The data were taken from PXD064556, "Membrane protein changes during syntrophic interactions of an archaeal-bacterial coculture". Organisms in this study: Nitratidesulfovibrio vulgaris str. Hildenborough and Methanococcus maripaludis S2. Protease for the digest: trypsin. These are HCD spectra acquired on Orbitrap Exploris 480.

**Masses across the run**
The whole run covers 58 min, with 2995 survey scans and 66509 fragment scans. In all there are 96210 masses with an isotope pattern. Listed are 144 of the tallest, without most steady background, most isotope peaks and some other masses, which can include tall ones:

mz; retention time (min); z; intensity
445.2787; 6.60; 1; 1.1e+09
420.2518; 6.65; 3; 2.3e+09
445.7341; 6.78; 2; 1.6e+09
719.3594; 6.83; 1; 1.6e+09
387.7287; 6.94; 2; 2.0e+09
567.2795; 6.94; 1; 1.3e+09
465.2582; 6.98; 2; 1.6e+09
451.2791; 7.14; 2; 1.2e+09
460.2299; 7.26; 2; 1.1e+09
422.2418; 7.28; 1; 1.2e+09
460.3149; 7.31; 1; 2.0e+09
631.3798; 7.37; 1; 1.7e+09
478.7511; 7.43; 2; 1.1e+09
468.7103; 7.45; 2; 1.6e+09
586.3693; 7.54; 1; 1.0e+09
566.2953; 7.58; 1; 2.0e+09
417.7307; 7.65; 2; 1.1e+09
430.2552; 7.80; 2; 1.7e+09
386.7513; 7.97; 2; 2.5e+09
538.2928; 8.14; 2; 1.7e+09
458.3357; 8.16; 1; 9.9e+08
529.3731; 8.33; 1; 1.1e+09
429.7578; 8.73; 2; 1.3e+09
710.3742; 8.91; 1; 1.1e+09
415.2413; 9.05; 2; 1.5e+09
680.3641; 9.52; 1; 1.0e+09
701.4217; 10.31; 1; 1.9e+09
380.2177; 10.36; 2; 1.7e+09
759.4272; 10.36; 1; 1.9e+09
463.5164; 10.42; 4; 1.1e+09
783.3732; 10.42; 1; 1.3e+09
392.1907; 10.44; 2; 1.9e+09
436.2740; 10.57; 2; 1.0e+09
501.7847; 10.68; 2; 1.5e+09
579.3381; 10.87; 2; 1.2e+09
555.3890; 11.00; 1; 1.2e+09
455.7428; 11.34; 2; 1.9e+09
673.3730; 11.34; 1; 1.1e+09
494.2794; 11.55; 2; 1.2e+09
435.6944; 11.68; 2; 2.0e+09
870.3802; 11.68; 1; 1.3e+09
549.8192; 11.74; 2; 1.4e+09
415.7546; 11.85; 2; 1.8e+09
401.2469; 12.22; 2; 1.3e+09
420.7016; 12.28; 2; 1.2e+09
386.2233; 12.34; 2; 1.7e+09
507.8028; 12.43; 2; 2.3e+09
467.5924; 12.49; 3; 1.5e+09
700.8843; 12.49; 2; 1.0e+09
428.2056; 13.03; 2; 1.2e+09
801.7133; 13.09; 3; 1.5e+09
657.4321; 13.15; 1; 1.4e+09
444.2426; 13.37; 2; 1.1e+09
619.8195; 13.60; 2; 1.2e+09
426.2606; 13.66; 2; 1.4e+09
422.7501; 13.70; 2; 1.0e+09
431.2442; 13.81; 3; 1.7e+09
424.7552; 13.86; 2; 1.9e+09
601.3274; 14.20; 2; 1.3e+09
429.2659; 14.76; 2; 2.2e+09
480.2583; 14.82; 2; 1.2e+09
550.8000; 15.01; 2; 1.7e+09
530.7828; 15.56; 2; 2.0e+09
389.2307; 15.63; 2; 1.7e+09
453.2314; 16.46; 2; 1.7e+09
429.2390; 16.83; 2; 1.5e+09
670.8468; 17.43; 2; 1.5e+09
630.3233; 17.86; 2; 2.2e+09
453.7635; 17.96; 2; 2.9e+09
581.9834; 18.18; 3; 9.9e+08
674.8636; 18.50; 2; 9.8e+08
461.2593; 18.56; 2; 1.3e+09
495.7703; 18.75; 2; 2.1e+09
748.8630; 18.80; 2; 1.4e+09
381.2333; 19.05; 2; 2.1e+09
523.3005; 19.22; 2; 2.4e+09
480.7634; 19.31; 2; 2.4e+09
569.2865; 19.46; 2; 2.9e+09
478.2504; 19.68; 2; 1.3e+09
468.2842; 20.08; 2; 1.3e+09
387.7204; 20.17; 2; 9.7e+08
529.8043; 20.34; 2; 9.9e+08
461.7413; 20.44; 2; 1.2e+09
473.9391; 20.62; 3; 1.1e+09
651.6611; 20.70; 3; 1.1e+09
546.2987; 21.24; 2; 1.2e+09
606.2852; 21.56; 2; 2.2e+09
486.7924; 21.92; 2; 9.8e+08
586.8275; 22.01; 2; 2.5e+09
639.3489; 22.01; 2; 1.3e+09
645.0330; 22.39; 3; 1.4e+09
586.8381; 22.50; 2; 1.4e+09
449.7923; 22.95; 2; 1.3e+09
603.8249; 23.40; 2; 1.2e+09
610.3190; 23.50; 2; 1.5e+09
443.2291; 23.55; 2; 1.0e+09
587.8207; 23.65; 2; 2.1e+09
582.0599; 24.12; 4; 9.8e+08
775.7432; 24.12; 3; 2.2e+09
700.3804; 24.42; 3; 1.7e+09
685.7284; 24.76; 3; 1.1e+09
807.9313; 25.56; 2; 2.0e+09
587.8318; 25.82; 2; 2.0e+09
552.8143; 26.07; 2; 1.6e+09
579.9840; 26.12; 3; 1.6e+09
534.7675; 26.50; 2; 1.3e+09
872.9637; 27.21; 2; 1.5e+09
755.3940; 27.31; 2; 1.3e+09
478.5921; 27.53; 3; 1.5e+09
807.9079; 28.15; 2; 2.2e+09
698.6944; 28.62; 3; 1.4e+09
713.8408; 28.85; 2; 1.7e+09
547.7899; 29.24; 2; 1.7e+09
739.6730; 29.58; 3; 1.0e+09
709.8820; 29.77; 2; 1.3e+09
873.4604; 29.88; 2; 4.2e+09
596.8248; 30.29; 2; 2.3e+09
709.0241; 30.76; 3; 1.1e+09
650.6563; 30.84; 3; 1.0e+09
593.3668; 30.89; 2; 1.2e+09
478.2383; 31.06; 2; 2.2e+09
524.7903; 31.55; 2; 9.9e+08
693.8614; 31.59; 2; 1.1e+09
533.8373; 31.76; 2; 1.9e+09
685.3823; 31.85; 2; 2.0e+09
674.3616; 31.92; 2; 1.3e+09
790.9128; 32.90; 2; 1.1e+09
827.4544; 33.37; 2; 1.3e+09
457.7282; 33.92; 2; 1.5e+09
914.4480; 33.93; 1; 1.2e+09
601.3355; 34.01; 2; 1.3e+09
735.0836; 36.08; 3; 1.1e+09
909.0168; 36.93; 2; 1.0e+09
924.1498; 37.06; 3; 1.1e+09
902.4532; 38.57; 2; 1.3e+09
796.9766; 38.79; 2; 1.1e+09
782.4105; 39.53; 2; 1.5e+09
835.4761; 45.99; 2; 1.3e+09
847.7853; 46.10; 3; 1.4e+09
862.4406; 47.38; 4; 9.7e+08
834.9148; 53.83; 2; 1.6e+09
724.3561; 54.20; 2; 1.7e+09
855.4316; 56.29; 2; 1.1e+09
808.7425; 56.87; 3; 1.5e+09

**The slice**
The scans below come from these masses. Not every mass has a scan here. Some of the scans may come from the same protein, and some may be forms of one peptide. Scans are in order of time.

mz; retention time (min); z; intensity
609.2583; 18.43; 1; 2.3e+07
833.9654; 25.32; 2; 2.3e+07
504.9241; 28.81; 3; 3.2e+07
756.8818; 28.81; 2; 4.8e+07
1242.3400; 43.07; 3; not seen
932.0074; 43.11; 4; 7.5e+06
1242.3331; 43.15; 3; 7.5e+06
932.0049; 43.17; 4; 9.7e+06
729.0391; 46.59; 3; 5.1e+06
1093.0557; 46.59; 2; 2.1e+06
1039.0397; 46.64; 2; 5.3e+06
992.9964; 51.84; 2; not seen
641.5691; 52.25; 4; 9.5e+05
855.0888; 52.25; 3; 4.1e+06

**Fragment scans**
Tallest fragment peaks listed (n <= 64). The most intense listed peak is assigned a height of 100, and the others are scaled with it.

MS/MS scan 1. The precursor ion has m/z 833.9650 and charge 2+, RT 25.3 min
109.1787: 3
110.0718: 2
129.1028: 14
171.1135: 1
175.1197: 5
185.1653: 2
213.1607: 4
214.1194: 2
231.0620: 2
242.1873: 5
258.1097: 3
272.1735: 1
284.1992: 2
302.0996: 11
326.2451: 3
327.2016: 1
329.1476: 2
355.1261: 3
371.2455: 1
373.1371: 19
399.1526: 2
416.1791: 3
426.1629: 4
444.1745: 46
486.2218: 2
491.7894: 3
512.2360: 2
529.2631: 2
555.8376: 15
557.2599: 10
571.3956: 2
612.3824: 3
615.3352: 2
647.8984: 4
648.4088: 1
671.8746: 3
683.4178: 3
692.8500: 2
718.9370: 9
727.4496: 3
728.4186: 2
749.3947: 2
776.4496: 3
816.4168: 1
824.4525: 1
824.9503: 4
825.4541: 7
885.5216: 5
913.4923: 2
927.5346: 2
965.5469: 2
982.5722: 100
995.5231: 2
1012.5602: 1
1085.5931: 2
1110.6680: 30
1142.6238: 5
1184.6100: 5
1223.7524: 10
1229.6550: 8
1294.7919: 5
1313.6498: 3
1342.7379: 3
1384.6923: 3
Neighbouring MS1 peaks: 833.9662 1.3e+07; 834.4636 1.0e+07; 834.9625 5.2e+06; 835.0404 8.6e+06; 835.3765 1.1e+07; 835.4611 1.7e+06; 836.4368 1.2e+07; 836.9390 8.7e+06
Leading candidate: DDAAAIKPGQEIALVR, probability 0.99
From: sulfate adenylyltransferase (sat, Q72CI8, Nitratidesulfovibrio vulgaris)
Annotation:
y1	175.12
y5	571.40
y8	885.52
y9	982.57
y9++	491.79
y10	1110.67
y10++	555.84
y11	1223.75
y11++	612.38
y12	1294.79
y12++	647.90
y13++	683.42
y14++	718.94
y15++	776.45
b2	231.06
b3	302.10
b4	373.14
b5	444.17
b6	557.26
y9-NH3	965.55
b4-H2O	355.13
b5-H2O	426.16
a5	416.18
a6	529.26
parent-H2O++	824.95
parent-NH3++	825.45
internal-LV-CO	185.17
internal-LV	213.16
internal-AAA	214.12
internal-IK	242.19
internal-QE	258.11
internal-AAAI	327.20
internal-DAAA	329.15
Likely co-fragmented peptide: VAIAEGDVEYHIVPR, 2+, precursor 834.45. Ions: b2 171.11, y2 272.17, b3 284.20, y7 913.49, y8 1012.56, y10 1184.61, y11 1313.65, y12 1384.69

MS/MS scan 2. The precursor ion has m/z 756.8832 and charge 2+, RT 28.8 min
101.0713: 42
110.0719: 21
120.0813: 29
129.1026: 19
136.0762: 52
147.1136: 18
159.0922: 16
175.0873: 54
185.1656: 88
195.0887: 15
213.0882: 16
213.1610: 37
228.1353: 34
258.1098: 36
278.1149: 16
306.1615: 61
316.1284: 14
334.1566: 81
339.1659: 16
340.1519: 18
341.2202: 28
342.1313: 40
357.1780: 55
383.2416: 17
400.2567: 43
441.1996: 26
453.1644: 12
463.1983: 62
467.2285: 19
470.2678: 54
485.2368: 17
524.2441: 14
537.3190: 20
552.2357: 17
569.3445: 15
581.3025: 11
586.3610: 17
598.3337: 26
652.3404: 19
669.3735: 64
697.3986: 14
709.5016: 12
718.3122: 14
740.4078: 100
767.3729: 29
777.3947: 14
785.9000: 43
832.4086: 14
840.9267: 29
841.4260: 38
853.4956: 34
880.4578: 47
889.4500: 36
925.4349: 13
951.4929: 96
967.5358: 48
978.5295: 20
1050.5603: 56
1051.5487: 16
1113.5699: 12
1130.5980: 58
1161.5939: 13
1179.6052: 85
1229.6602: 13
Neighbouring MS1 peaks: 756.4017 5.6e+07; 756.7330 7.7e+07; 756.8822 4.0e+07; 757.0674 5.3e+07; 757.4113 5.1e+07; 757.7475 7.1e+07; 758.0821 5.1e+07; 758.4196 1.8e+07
Leading candidate: FWEVALDDHPGVK, probability 0.99
From: sulfate adenylyltransferase (sat, Q72CI8, Nitratidesulfovibrio vulgaris)
Annotation:
y1	147.11
y4	400.26
y5	537.32
y6	652.34
y7	767.37
y8	880.46
y9	951.49
y10	1050.56
y11	1179.61
b2	334.16
b3	463.20
y1-H2O	129.10
y11-H2O	1161.59
y11-H2O++	581.30
a2	306.16
immonium H	110.07
immonium F	120.08
immonium W	159.09
Likely co-fragmented peptide: IVQEVQPDEVYNLAAQSHVK, 3+, precursor 756.40. Ions: b2 213.16, b3 341.22, y3 383.24, y5 598.33, y6 669.37, y7 740.41, y8 853.50, y9 967.54, y10 1130.60

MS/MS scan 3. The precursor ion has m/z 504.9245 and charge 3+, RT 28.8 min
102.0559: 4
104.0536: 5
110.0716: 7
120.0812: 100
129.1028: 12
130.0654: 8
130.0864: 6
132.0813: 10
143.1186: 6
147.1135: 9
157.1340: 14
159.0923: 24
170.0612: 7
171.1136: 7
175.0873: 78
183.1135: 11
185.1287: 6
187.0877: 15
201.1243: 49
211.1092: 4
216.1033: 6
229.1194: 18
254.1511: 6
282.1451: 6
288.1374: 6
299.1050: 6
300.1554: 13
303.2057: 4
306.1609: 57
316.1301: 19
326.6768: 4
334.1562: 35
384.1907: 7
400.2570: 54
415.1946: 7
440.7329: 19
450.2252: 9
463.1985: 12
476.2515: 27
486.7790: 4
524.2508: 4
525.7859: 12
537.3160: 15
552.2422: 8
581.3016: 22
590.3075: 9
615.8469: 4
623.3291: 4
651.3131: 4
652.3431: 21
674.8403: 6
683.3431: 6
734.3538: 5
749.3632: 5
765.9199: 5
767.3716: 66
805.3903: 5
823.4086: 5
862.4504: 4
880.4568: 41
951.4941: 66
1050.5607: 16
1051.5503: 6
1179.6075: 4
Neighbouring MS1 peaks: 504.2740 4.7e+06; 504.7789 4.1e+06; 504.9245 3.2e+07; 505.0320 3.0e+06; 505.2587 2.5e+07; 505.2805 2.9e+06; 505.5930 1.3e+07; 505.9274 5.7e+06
Same neutral mass as scan 2, in a different charge state and at about the same time. Recurring here: that scan's y4, y5, y6, y7, y8, y9, y10 and y11.
Leading candidate: FWEVALDDHPGVK, probability 0.99
From: sulfate adenylyltransferase (sat, Q72CI8, Nitratidesulfovibrio vulgaris)
Annotation:
y1	147.11
y3	303.21
y4	400.26
y5	537.32
y6	652.34
y6++	326.68
y7	767.37
y7++	384.19
y8	880.46
y8++	440.73
y9	951.49
y9++	476.25
y10	1050.56
y10++	525.79
y11	1179.61
y11++	590.31
y12++	683.34
b2	334.16
b3	463.20
y1-H2O	129.10
y1-NH3	130.09
y7-H2O	749.36
y8-H2O	862.45
y11-H2O++	581.30
y12-NH3++	674.84
a2	306.16
internal-VA-CO	143.12
internal-AL-CO	157.13
internal-VA	171.11
internal-AL	185.13
internal-EV-CO	201.12
internal-EV-H2O	211.11
internal-EV	229.12
internal-PGV	254.15
internal-EVA-H2O	282.15
internal-WE-CO	288.14
internal-EVA	300.16
internal-WE	316.13
immonium E	102.06
immonium H	110.07
immonium F	120.08
immonium W	159.09

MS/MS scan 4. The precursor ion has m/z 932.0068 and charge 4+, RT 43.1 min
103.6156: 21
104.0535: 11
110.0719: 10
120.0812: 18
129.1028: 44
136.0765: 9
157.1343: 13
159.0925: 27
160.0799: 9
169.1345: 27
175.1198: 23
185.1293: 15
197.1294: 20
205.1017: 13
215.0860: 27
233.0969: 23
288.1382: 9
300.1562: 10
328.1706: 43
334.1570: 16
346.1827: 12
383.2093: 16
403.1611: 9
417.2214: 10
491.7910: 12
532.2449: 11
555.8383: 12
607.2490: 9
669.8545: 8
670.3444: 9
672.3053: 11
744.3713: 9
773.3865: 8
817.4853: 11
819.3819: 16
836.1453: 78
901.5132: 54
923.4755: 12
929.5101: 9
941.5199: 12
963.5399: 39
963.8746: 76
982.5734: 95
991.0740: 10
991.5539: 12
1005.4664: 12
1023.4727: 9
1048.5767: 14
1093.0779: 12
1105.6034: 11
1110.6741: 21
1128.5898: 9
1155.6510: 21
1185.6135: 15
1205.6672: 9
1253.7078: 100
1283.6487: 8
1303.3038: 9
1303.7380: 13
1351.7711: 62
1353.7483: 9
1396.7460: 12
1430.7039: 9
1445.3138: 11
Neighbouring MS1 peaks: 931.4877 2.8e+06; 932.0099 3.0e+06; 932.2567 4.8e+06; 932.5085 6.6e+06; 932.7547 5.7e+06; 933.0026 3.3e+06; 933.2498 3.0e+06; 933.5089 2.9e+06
Against scan 1, this peptide measures about 2058.08 Da heavier. Recurring here: scan 1's y1, y9, y9++, y10 and y10++.
Leading candidate: MTLADGTFWPVPVTLDVSKDDAAAIKPGQEIALVR, probability 0.90
From: sulfate adenylyltransferase (sat, Q72CI8, Nitratidesulfovibrio vulgaris)
Annotation:
y1	175.12
y9	982.57
y9++	491.79
y10	1110.67
y10++	555.84
y18++	941.52
y19++	991.07
y20++	1048.58
y22++	1155.65
y24++	1253.71
y24+++	836.15
y26++	1351.77
y26+++	901.51
y27+++	963.54
b2	233.10
b3	346.18
b4	417.22
b5	532.24
b9	1023.47
b2-H2O	215.09
b3-H2O	328.17
b7-H2O	672.31
b8-H2O	819.38
b9-H2O	1005.47
a2	205.10
internal-LA-CO	157.13
internal-PV-CO	169.13
internal-LA	185.13
internal-PV	197.13
internal-LAD	300.16
internal-FW	334.16
internal-WPV	383.21
immonium M	104.05
immonium F	120.08
immonium W	159.09
y27+++ 13C	963.87

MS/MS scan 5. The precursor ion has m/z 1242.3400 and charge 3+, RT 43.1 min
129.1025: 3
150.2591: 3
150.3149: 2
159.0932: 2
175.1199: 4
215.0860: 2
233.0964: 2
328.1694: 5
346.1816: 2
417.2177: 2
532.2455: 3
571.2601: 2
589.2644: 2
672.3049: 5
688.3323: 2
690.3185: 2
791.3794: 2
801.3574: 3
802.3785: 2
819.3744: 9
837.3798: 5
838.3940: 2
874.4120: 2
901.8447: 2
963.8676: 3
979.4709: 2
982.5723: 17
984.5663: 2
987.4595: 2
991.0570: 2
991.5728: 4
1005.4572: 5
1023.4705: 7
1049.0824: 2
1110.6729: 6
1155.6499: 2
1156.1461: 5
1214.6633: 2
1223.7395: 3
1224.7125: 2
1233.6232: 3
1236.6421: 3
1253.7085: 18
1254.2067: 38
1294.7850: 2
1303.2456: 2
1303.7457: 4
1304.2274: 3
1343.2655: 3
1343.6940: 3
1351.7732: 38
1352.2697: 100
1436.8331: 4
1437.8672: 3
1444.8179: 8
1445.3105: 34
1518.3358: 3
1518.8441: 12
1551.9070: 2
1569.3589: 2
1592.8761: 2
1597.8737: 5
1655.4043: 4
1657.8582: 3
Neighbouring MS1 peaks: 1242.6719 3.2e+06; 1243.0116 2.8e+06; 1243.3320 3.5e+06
Same neutral mass as scan 4, at another charge and at about the same time. The peaks in common include that scan's b9, y1, y9, y10, y19++, y22++, y24++ and y26++.
Leading candidate: MTLADGTFWPVPVTLDVSKDDAAAIKPGQEIALVR, probability 0.99
From: sulfate adenylyltransferase (sat, Q72CI8, Nitratidesulfovibrio vulgaris)
Annotation:
y1	175.12
y9	982.57
y10	1110.67
y11	1223.74
y12	1294.79
y14	1436.83
y15	1551.91
y19++	991.06
y22++	1155.65
y24++	1253.71
y25++	1303.25
y26++	1351.77
y27++	1444.82
y28++	1518.34
b2	233.10
b3	346.18
b4	417.22
b5	532.25
b6	589.26
b7	690.32
b8	837.38
b9	1023.47
y26-NH3++	1343.27
b2-H2O	215.09
b3-H2O	328.17
b6-H2O	571.26
b7-H2O	672.30
b8-H2O	819.37
b9-H2O	1005.46
parent-NH3+++	1236.64
immonium W	159.09
y22++ 13C	1156.15
y24++ 13C	1254.21
y25++ 13C	1303.75
y26++ 13C	1352.27

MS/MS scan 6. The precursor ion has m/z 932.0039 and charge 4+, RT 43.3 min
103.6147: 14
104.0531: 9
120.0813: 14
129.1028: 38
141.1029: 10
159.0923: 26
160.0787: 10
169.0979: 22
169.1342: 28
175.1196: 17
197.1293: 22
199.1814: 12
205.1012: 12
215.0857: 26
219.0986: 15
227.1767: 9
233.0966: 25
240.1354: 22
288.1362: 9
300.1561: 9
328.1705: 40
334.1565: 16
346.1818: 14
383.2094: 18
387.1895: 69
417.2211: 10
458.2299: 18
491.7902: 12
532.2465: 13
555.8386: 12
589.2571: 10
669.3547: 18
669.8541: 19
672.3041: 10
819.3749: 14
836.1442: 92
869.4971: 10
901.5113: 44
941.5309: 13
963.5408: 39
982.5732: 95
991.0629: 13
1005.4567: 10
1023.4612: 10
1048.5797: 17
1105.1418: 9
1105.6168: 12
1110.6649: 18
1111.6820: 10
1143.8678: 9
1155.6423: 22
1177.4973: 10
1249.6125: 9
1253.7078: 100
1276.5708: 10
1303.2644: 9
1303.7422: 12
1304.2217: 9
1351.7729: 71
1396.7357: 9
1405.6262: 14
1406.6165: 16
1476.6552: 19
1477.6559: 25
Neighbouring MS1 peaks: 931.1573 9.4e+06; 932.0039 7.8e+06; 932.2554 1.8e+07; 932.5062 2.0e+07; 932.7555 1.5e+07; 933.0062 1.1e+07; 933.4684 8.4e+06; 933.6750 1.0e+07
The same precursor as scan 4 and at about the same time. Shared peaks include that scan's y19++, y20++, y22++, y24++, y24+++, y26++, y26+++ and y27+++.
Leading candidate: MTLADGTFWPVPVTLDVSKDDAAAIKPGQEIALVR, probability 0.90
From: sulfate adenylyltransferase (sat, Q72CI8, Nitratidesulfovibrio vulgaris)
Annotation:
y1	175.12
y9	982.57
y9++	491.79
y10	1110.66
y10++	555.84
y18++	941.53
y19++	991.06
y20++	1048.58
y22++	1155.64
y24++	1253.71
y24+++	836.14
y26++	1351.77
y26+++	901.51
y27+++	963.54
b2	233.10
b3	346.18
b4	417.22
b5	532.25
b9	1023.46
b2-H2O	215.09
b3-H2O	328.17
b7-H2O	672.30
b8-H2O	819.37
b9-H2O	1005.46
a2	205.10
internal-PV-CO	169.13
internal-PV	197.13
internal-LAD	300.16
internal-FW	334.16
internal-WPV	383.21
immonium M	104.05
immonium F	120.08
immonium W	159.09

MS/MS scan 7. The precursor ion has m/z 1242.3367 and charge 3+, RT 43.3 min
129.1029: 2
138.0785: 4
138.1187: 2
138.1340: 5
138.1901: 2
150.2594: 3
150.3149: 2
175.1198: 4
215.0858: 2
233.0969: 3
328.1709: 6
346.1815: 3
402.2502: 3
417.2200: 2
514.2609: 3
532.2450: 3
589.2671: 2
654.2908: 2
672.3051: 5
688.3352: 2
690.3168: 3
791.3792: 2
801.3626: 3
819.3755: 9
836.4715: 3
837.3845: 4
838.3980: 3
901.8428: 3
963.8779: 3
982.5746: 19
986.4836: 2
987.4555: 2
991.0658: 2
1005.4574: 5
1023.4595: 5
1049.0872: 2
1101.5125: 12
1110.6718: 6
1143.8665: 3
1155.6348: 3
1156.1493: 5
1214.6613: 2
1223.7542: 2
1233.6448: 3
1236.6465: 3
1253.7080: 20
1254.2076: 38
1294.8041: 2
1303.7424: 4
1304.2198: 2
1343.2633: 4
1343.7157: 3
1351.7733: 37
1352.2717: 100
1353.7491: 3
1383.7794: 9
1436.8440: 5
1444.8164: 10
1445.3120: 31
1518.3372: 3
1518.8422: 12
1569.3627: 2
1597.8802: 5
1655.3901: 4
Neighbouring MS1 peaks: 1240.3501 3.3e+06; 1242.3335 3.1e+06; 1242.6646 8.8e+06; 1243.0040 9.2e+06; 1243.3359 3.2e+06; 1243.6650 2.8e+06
Same neutral mass as scan 6, at another charge and at about the same time. Shared peaks include that scan's b9, y1, y9, y10, y19++, y22++, y24++ and y26++.
Leading candidate: MTLADGTFWPVPVTLDVSKDDAAAIKPGQEIALVR, probability 0.99
From: sulfate adenylyltransferase (sat, Q72CI8, Nitratidesulfovibrio vulgaris)
Annotation:
y1	175.12
y9	982.57
y10	1110.67
y11	1223.75
y12	1294.80
y19++	991.07
y22++	1155.63
y24++	1253.71
y26++	1351.77
y27++	1444.82
y28++	1518.34
b2	233.10
b3	346.18
b4	417.22
b5	532.25
b6	589.27
b7	690.32
b8	837.38
b9	1023.46
y26-NH3++	1343.26
b2-H2O	215.09
b3-H2O	328.17
b7-H2O	672.31
b8-H2O	819.38
b9-H2O	1005.46
parent-NH3+++	1236.65
y24++ 13C	1254.21
y26++ 13C	1352.27
y27++ 13C	1445.31

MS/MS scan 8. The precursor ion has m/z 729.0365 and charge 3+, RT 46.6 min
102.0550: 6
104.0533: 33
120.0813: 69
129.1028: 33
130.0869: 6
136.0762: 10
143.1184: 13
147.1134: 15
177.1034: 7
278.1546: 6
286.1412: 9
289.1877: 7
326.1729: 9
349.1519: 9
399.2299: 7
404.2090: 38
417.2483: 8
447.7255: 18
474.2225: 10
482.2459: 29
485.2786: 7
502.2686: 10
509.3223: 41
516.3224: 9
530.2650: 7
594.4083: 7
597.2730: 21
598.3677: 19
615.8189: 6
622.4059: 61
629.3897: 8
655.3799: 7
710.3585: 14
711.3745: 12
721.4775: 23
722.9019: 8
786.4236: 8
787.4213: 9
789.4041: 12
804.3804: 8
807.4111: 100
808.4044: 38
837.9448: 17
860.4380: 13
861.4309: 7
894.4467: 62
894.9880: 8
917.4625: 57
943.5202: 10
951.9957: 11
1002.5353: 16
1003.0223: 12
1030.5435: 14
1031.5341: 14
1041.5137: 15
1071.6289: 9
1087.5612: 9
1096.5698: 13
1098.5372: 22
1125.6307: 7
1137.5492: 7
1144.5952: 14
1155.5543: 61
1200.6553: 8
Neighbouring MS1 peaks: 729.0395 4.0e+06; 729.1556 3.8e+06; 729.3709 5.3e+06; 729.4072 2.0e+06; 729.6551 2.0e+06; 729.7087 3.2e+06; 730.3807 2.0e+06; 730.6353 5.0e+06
Leading candidate: AKGDLIMMGIGGFSPLN(+0.98)GFMK, probability 0.99
From: sulfate adenylyltransferase (sat, Q72CI8, Nitratidesulfovibrio vulgaris)
Annotation:
y1	147.11
y2	278.15
y4	482.25
y5	597.27
y6	710.36
y7	807.41
y7++	404.21
y8	894.45
y8++	447.73
y9	1041.51
y10	1098.54
y11	1155.55
b5	485.28
b8	860.44
b9	917.46
b10	1030.54
b11	1087.56
b12	1144.60
y1-H2O	129.10
y1-NH3	130.09
y11-H2O	1137.55
internal-GDL	286.14
internal-PLN(+0.98)	326.17
internal-GGFS	349.15
internal-PLN(+0.98)GF	530.27
immonium M	104.05
immonium F	120.08

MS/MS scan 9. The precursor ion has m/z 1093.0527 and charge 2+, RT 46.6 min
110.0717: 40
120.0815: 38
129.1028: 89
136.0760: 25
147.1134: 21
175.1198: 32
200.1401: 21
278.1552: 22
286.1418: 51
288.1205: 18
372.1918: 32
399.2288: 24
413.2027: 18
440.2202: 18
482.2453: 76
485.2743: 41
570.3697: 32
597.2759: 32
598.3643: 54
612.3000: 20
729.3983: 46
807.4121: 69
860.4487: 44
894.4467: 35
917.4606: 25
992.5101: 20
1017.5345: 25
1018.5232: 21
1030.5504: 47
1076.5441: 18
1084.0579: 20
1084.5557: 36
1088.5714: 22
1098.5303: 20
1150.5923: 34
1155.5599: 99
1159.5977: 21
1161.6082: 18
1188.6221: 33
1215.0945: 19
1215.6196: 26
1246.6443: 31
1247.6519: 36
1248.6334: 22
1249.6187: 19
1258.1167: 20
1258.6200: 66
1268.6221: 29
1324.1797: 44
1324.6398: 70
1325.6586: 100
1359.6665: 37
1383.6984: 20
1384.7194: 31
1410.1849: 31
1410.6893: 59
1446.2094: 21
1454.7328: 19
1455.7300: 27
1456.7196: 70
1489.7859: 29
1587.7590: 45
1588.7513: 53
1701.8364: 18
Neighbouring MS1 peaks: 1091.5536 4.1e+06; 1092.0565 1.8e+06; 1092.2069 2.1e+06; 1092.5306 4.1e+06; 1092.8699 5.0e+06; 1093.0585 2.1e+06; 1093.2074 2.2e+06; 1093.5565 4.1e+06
The same neutral mass as scan 8, at another charge and at about the same time. The peaks in common include that scan's y1, y2, y4, y5, y7, y8, y10 and y11.
Leading candidate: AKGDLIMMGIGGFSPLN(+0.98)GFMK, probability 0.99
From: sulfate adenylyltransferase (sat, Q72CI8, Nitratidesulfovibrio vulgaris)
Annotation:
y1	147.11
y2	278.16
y4	482.25
y5	597.28
y7	807.41
y8	894.45
y10	1098.53
y11	1155.56
y12	1268.62
y13	1325.66
y14	1456.72
y15	1587.76
b2	200.14
b4	372.19
b5	485.27
b6	598.36
b7	729.40
b8	860.45
b9	917.46
b10	1030.55
y1-H2O	129.10
parent-H2O++	1084.06
parent-NH3++	1084.56
internal-GDL	286.14
internal-GDLI	399.23
internal-SPLN(+0.98)	413.20
immonium F	120.08
y15 13C	1588.75

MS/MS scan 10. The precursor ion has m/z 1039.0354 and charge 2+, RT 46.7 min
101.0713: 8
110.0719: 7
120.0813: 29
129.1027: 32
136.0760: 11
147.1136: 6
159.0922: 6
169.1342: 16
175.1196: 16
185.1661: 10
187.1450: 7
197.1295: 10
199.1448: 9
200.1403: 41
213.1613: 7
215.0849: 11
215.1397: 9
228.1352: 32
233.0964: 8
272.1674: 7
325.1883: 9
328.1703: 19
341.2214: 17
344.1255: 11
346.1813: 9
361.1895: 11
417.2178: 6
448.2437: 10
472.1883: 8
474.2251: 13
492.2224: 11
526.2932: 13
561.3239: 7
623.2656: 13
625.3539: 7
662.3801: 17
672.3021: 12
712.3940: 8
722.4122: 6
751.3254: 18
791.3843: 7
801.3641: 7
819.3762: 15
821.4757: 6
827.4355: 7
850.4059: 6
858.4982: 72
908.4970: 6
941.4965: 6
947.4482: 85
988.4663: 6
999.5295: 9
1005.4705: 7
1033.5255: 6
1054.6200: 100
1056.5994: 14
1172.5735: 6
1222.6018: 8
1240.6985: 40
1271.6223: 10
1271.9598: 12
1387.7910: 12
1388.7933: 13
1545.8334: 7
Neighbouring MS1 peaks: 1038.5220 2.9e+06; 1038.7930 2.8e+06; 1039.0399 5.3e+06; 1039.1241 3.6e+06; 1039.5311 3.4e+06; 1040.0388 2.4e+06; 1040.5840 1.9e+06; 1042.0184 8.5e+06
Relative to scan 6, this peptide measures about 1647.93 Da lighter. Shared peaks include that scan's b2, b3 and b4.
Leading candidate: MTLADGTFWPVPVTLDVSK, probability 0.90
From: sulfate adenylyltransferase (sat, Q72CI8, Nitratidesulfovibrio vulgaris)
Annotation:
y1	147.11
y4	448.24
y5	561.32
y6	662.38
y8	858.50
y10	1054.62
y11	1240.70
y14	1545.83
b2	233.10
b3	346.18
b4	417.22
y1-H2O	129.10
b2-H2O	215.08
b3-H2O	328.17
b7-H2O	672.30
b8-H2O	819.38
internal-PVTLD	526.29
immonium F	120.08
immonium W	159.09

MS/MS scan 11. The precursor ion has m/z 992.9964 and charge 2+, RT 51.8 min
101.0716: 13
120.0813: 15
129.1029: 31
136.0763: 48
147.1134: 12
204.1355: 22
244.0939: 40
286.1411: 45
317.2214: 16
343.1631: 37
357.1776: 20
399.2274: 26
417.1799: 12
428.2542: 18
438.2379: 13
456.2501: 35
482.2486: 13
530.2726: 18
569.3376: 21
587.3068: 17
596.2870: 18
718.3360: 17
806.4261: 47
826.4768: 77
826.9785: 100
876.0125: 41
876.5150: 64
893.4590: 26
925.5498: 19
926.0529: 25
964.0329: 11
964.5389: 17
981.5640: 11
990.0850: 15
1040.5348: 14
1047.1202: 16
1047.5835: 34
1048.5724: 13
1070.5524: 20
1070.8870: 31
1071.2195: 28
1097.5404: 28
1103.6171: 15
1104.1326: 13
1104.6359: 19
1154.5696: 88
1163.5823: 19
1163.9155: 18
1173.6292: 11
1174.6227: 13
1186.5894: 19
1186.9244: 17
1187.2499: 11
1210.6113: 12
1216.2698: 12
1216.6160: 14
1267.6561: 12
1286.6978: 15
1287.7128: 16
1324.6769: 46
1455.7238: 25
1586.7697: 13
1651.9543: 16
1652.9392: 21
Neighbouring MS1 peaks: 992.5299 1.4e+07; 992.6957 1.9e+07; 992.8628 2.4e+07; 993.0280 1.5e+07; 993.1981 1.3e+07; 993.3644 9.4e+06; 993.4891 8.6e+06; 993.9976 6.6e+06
Leading candidate: GDLIMMGIGGFSPLNGFMK, probability 0.99
From: sulfate adenylyltransferase (sat, Q72CI8, Nitratidesulfovibrio vulgaris)
Annotation:
y1	147.11
y4	482.25
y5	596.29
y7	806.43
y8	893.46
y9	1040.53
y10	1097.54
y11	1154.57
y12	1267.66
y13	1324.68
y14	1455.72
y15	1586.77
b3	286.14
b4	399.23
b5	530.27
b7	718.34
y1-H2O	129.10
immonium F	120.08

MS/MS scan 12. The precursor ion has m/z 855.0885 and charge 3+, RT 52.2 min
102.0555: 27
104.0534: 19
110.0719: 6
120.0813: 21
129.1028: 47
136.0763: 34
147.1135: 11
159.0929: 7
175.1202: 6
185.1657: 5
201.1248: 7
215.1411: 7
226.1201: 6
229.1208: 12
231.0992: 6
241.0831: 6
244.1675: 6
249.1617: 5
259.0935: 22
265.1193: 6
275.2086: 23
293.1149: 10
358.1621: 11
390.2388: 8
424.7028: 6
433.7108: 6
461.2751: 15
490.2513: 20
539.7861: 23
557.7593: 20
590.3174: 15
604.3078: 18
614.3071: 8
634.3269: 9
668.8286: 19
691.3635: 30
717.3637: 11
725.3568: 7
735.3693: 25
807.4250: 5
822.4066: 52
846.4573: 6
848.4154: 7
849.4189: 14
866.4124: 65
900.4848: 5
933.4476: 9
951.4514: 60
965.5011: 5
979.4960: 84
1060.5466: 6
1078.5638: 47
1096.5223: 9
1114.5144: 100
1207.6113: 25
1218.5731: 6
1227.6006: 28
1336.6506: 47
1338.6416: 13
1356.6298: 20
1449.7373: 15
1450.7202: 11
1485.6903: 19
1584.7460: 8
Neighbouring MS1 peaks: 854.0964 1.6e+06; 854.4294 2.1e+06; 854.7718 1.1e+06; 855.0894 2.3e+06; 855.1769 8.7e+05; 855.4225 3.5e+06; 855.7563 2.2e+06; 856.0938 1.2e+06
Leading candidate: KGETFATMLVEEIYEMTEADKK, probability 0.99
From: sulfate adenylyltransferase (sat, Q72CI8, Nitratidesulfovibrio vulgaris)
Annotation:
y1	147.11
y2	275.21
y3	390.24
y4	461.28
y5	590.32
y6	691.36
y7	822.41
y8	951.45
y9	1114.51
y9++	557.76
y10	1227.60
y10++	614.31
y11	1356.63
y12	1485.69
y13	1584.75
y14++	849.42
b6	634.33
b7	735.37
b8	866.41
b8++	433.71
b9	979.50
b9++	490.25
b10	1078.56
b10++	539.79
b11	1207.61
b11++	604.31
b12	1336.65
b12++	668.83
b13	1449.74
y1-H2O	129.10
y8-H2O	933.45
y11-H2O	1338.64
b7-H2O	717.36
b8-H2O++	424.70
b10-H2O	1060.55
internal-VE-CO	201.12
internal-VE	229.12
internal-ET	231.10
internal-EE-H2O	241.08
internal-EE	259.09
internal-YE-CO	265.12
internal-YE	293.11
internal-VEE	358.16
immonium E	102.06
immonium M	104.05
immonium F	120.08
immonium Y	136.08

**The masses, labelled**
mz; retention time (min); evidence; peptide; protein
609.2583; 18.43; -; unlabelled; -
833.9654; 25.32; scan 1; DDAAAIKPGQEIALVR; sat
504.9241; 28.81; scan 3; FWEVALDDHPGVK; sat
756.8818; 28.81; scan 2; FWEVALDDHPGVK; sat
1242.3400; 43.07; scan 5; MTLADGTFWPVPVTLDVSKDDAAAIKPGQEIALVR; sat
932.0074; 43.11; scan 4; MTLADGTFWPVPVTLDVSKDDAAAIKPGQEIALVR; sat
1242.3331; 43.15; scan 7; MTLADGTFWPVPVTLDVSKDDAAAIKPGQEIALVR; sat
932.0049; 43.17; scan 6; MTLADGTFWPVPVTLDVSKDDAAAIKPGQEIALVR; sat
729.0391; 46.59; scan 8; AKGDLIMMGIGGFSPLN(+0.98)GFMK; sat
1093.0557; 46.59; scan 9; AKGDLIMMGIGGFSPLN(+0.98)GFMK; sat
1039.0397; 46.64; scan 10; MTLADGTFWPVPVTLDVSK; sat
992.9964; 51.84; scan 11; GDLIMMGIGGFSPLNGFMK; sat
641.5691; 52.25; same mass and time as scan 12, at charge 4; KGETFATMLVEEIYEMTEADKK; sat
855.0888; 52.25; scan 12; KGETFATMLVEEIYEMTEADKK; sat

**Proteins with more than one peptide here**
- Scans 1, 2, 3, 4, 5, 6, 7, 8, 9, 10, 11 and 12: 7 peptides of sulfate adenylyltransferase (sat, Q72CI8, Nitratidesulfovibrio vulgaris). These scans cover residues 42-62, 73-129 and 146-158 of its 427 residues.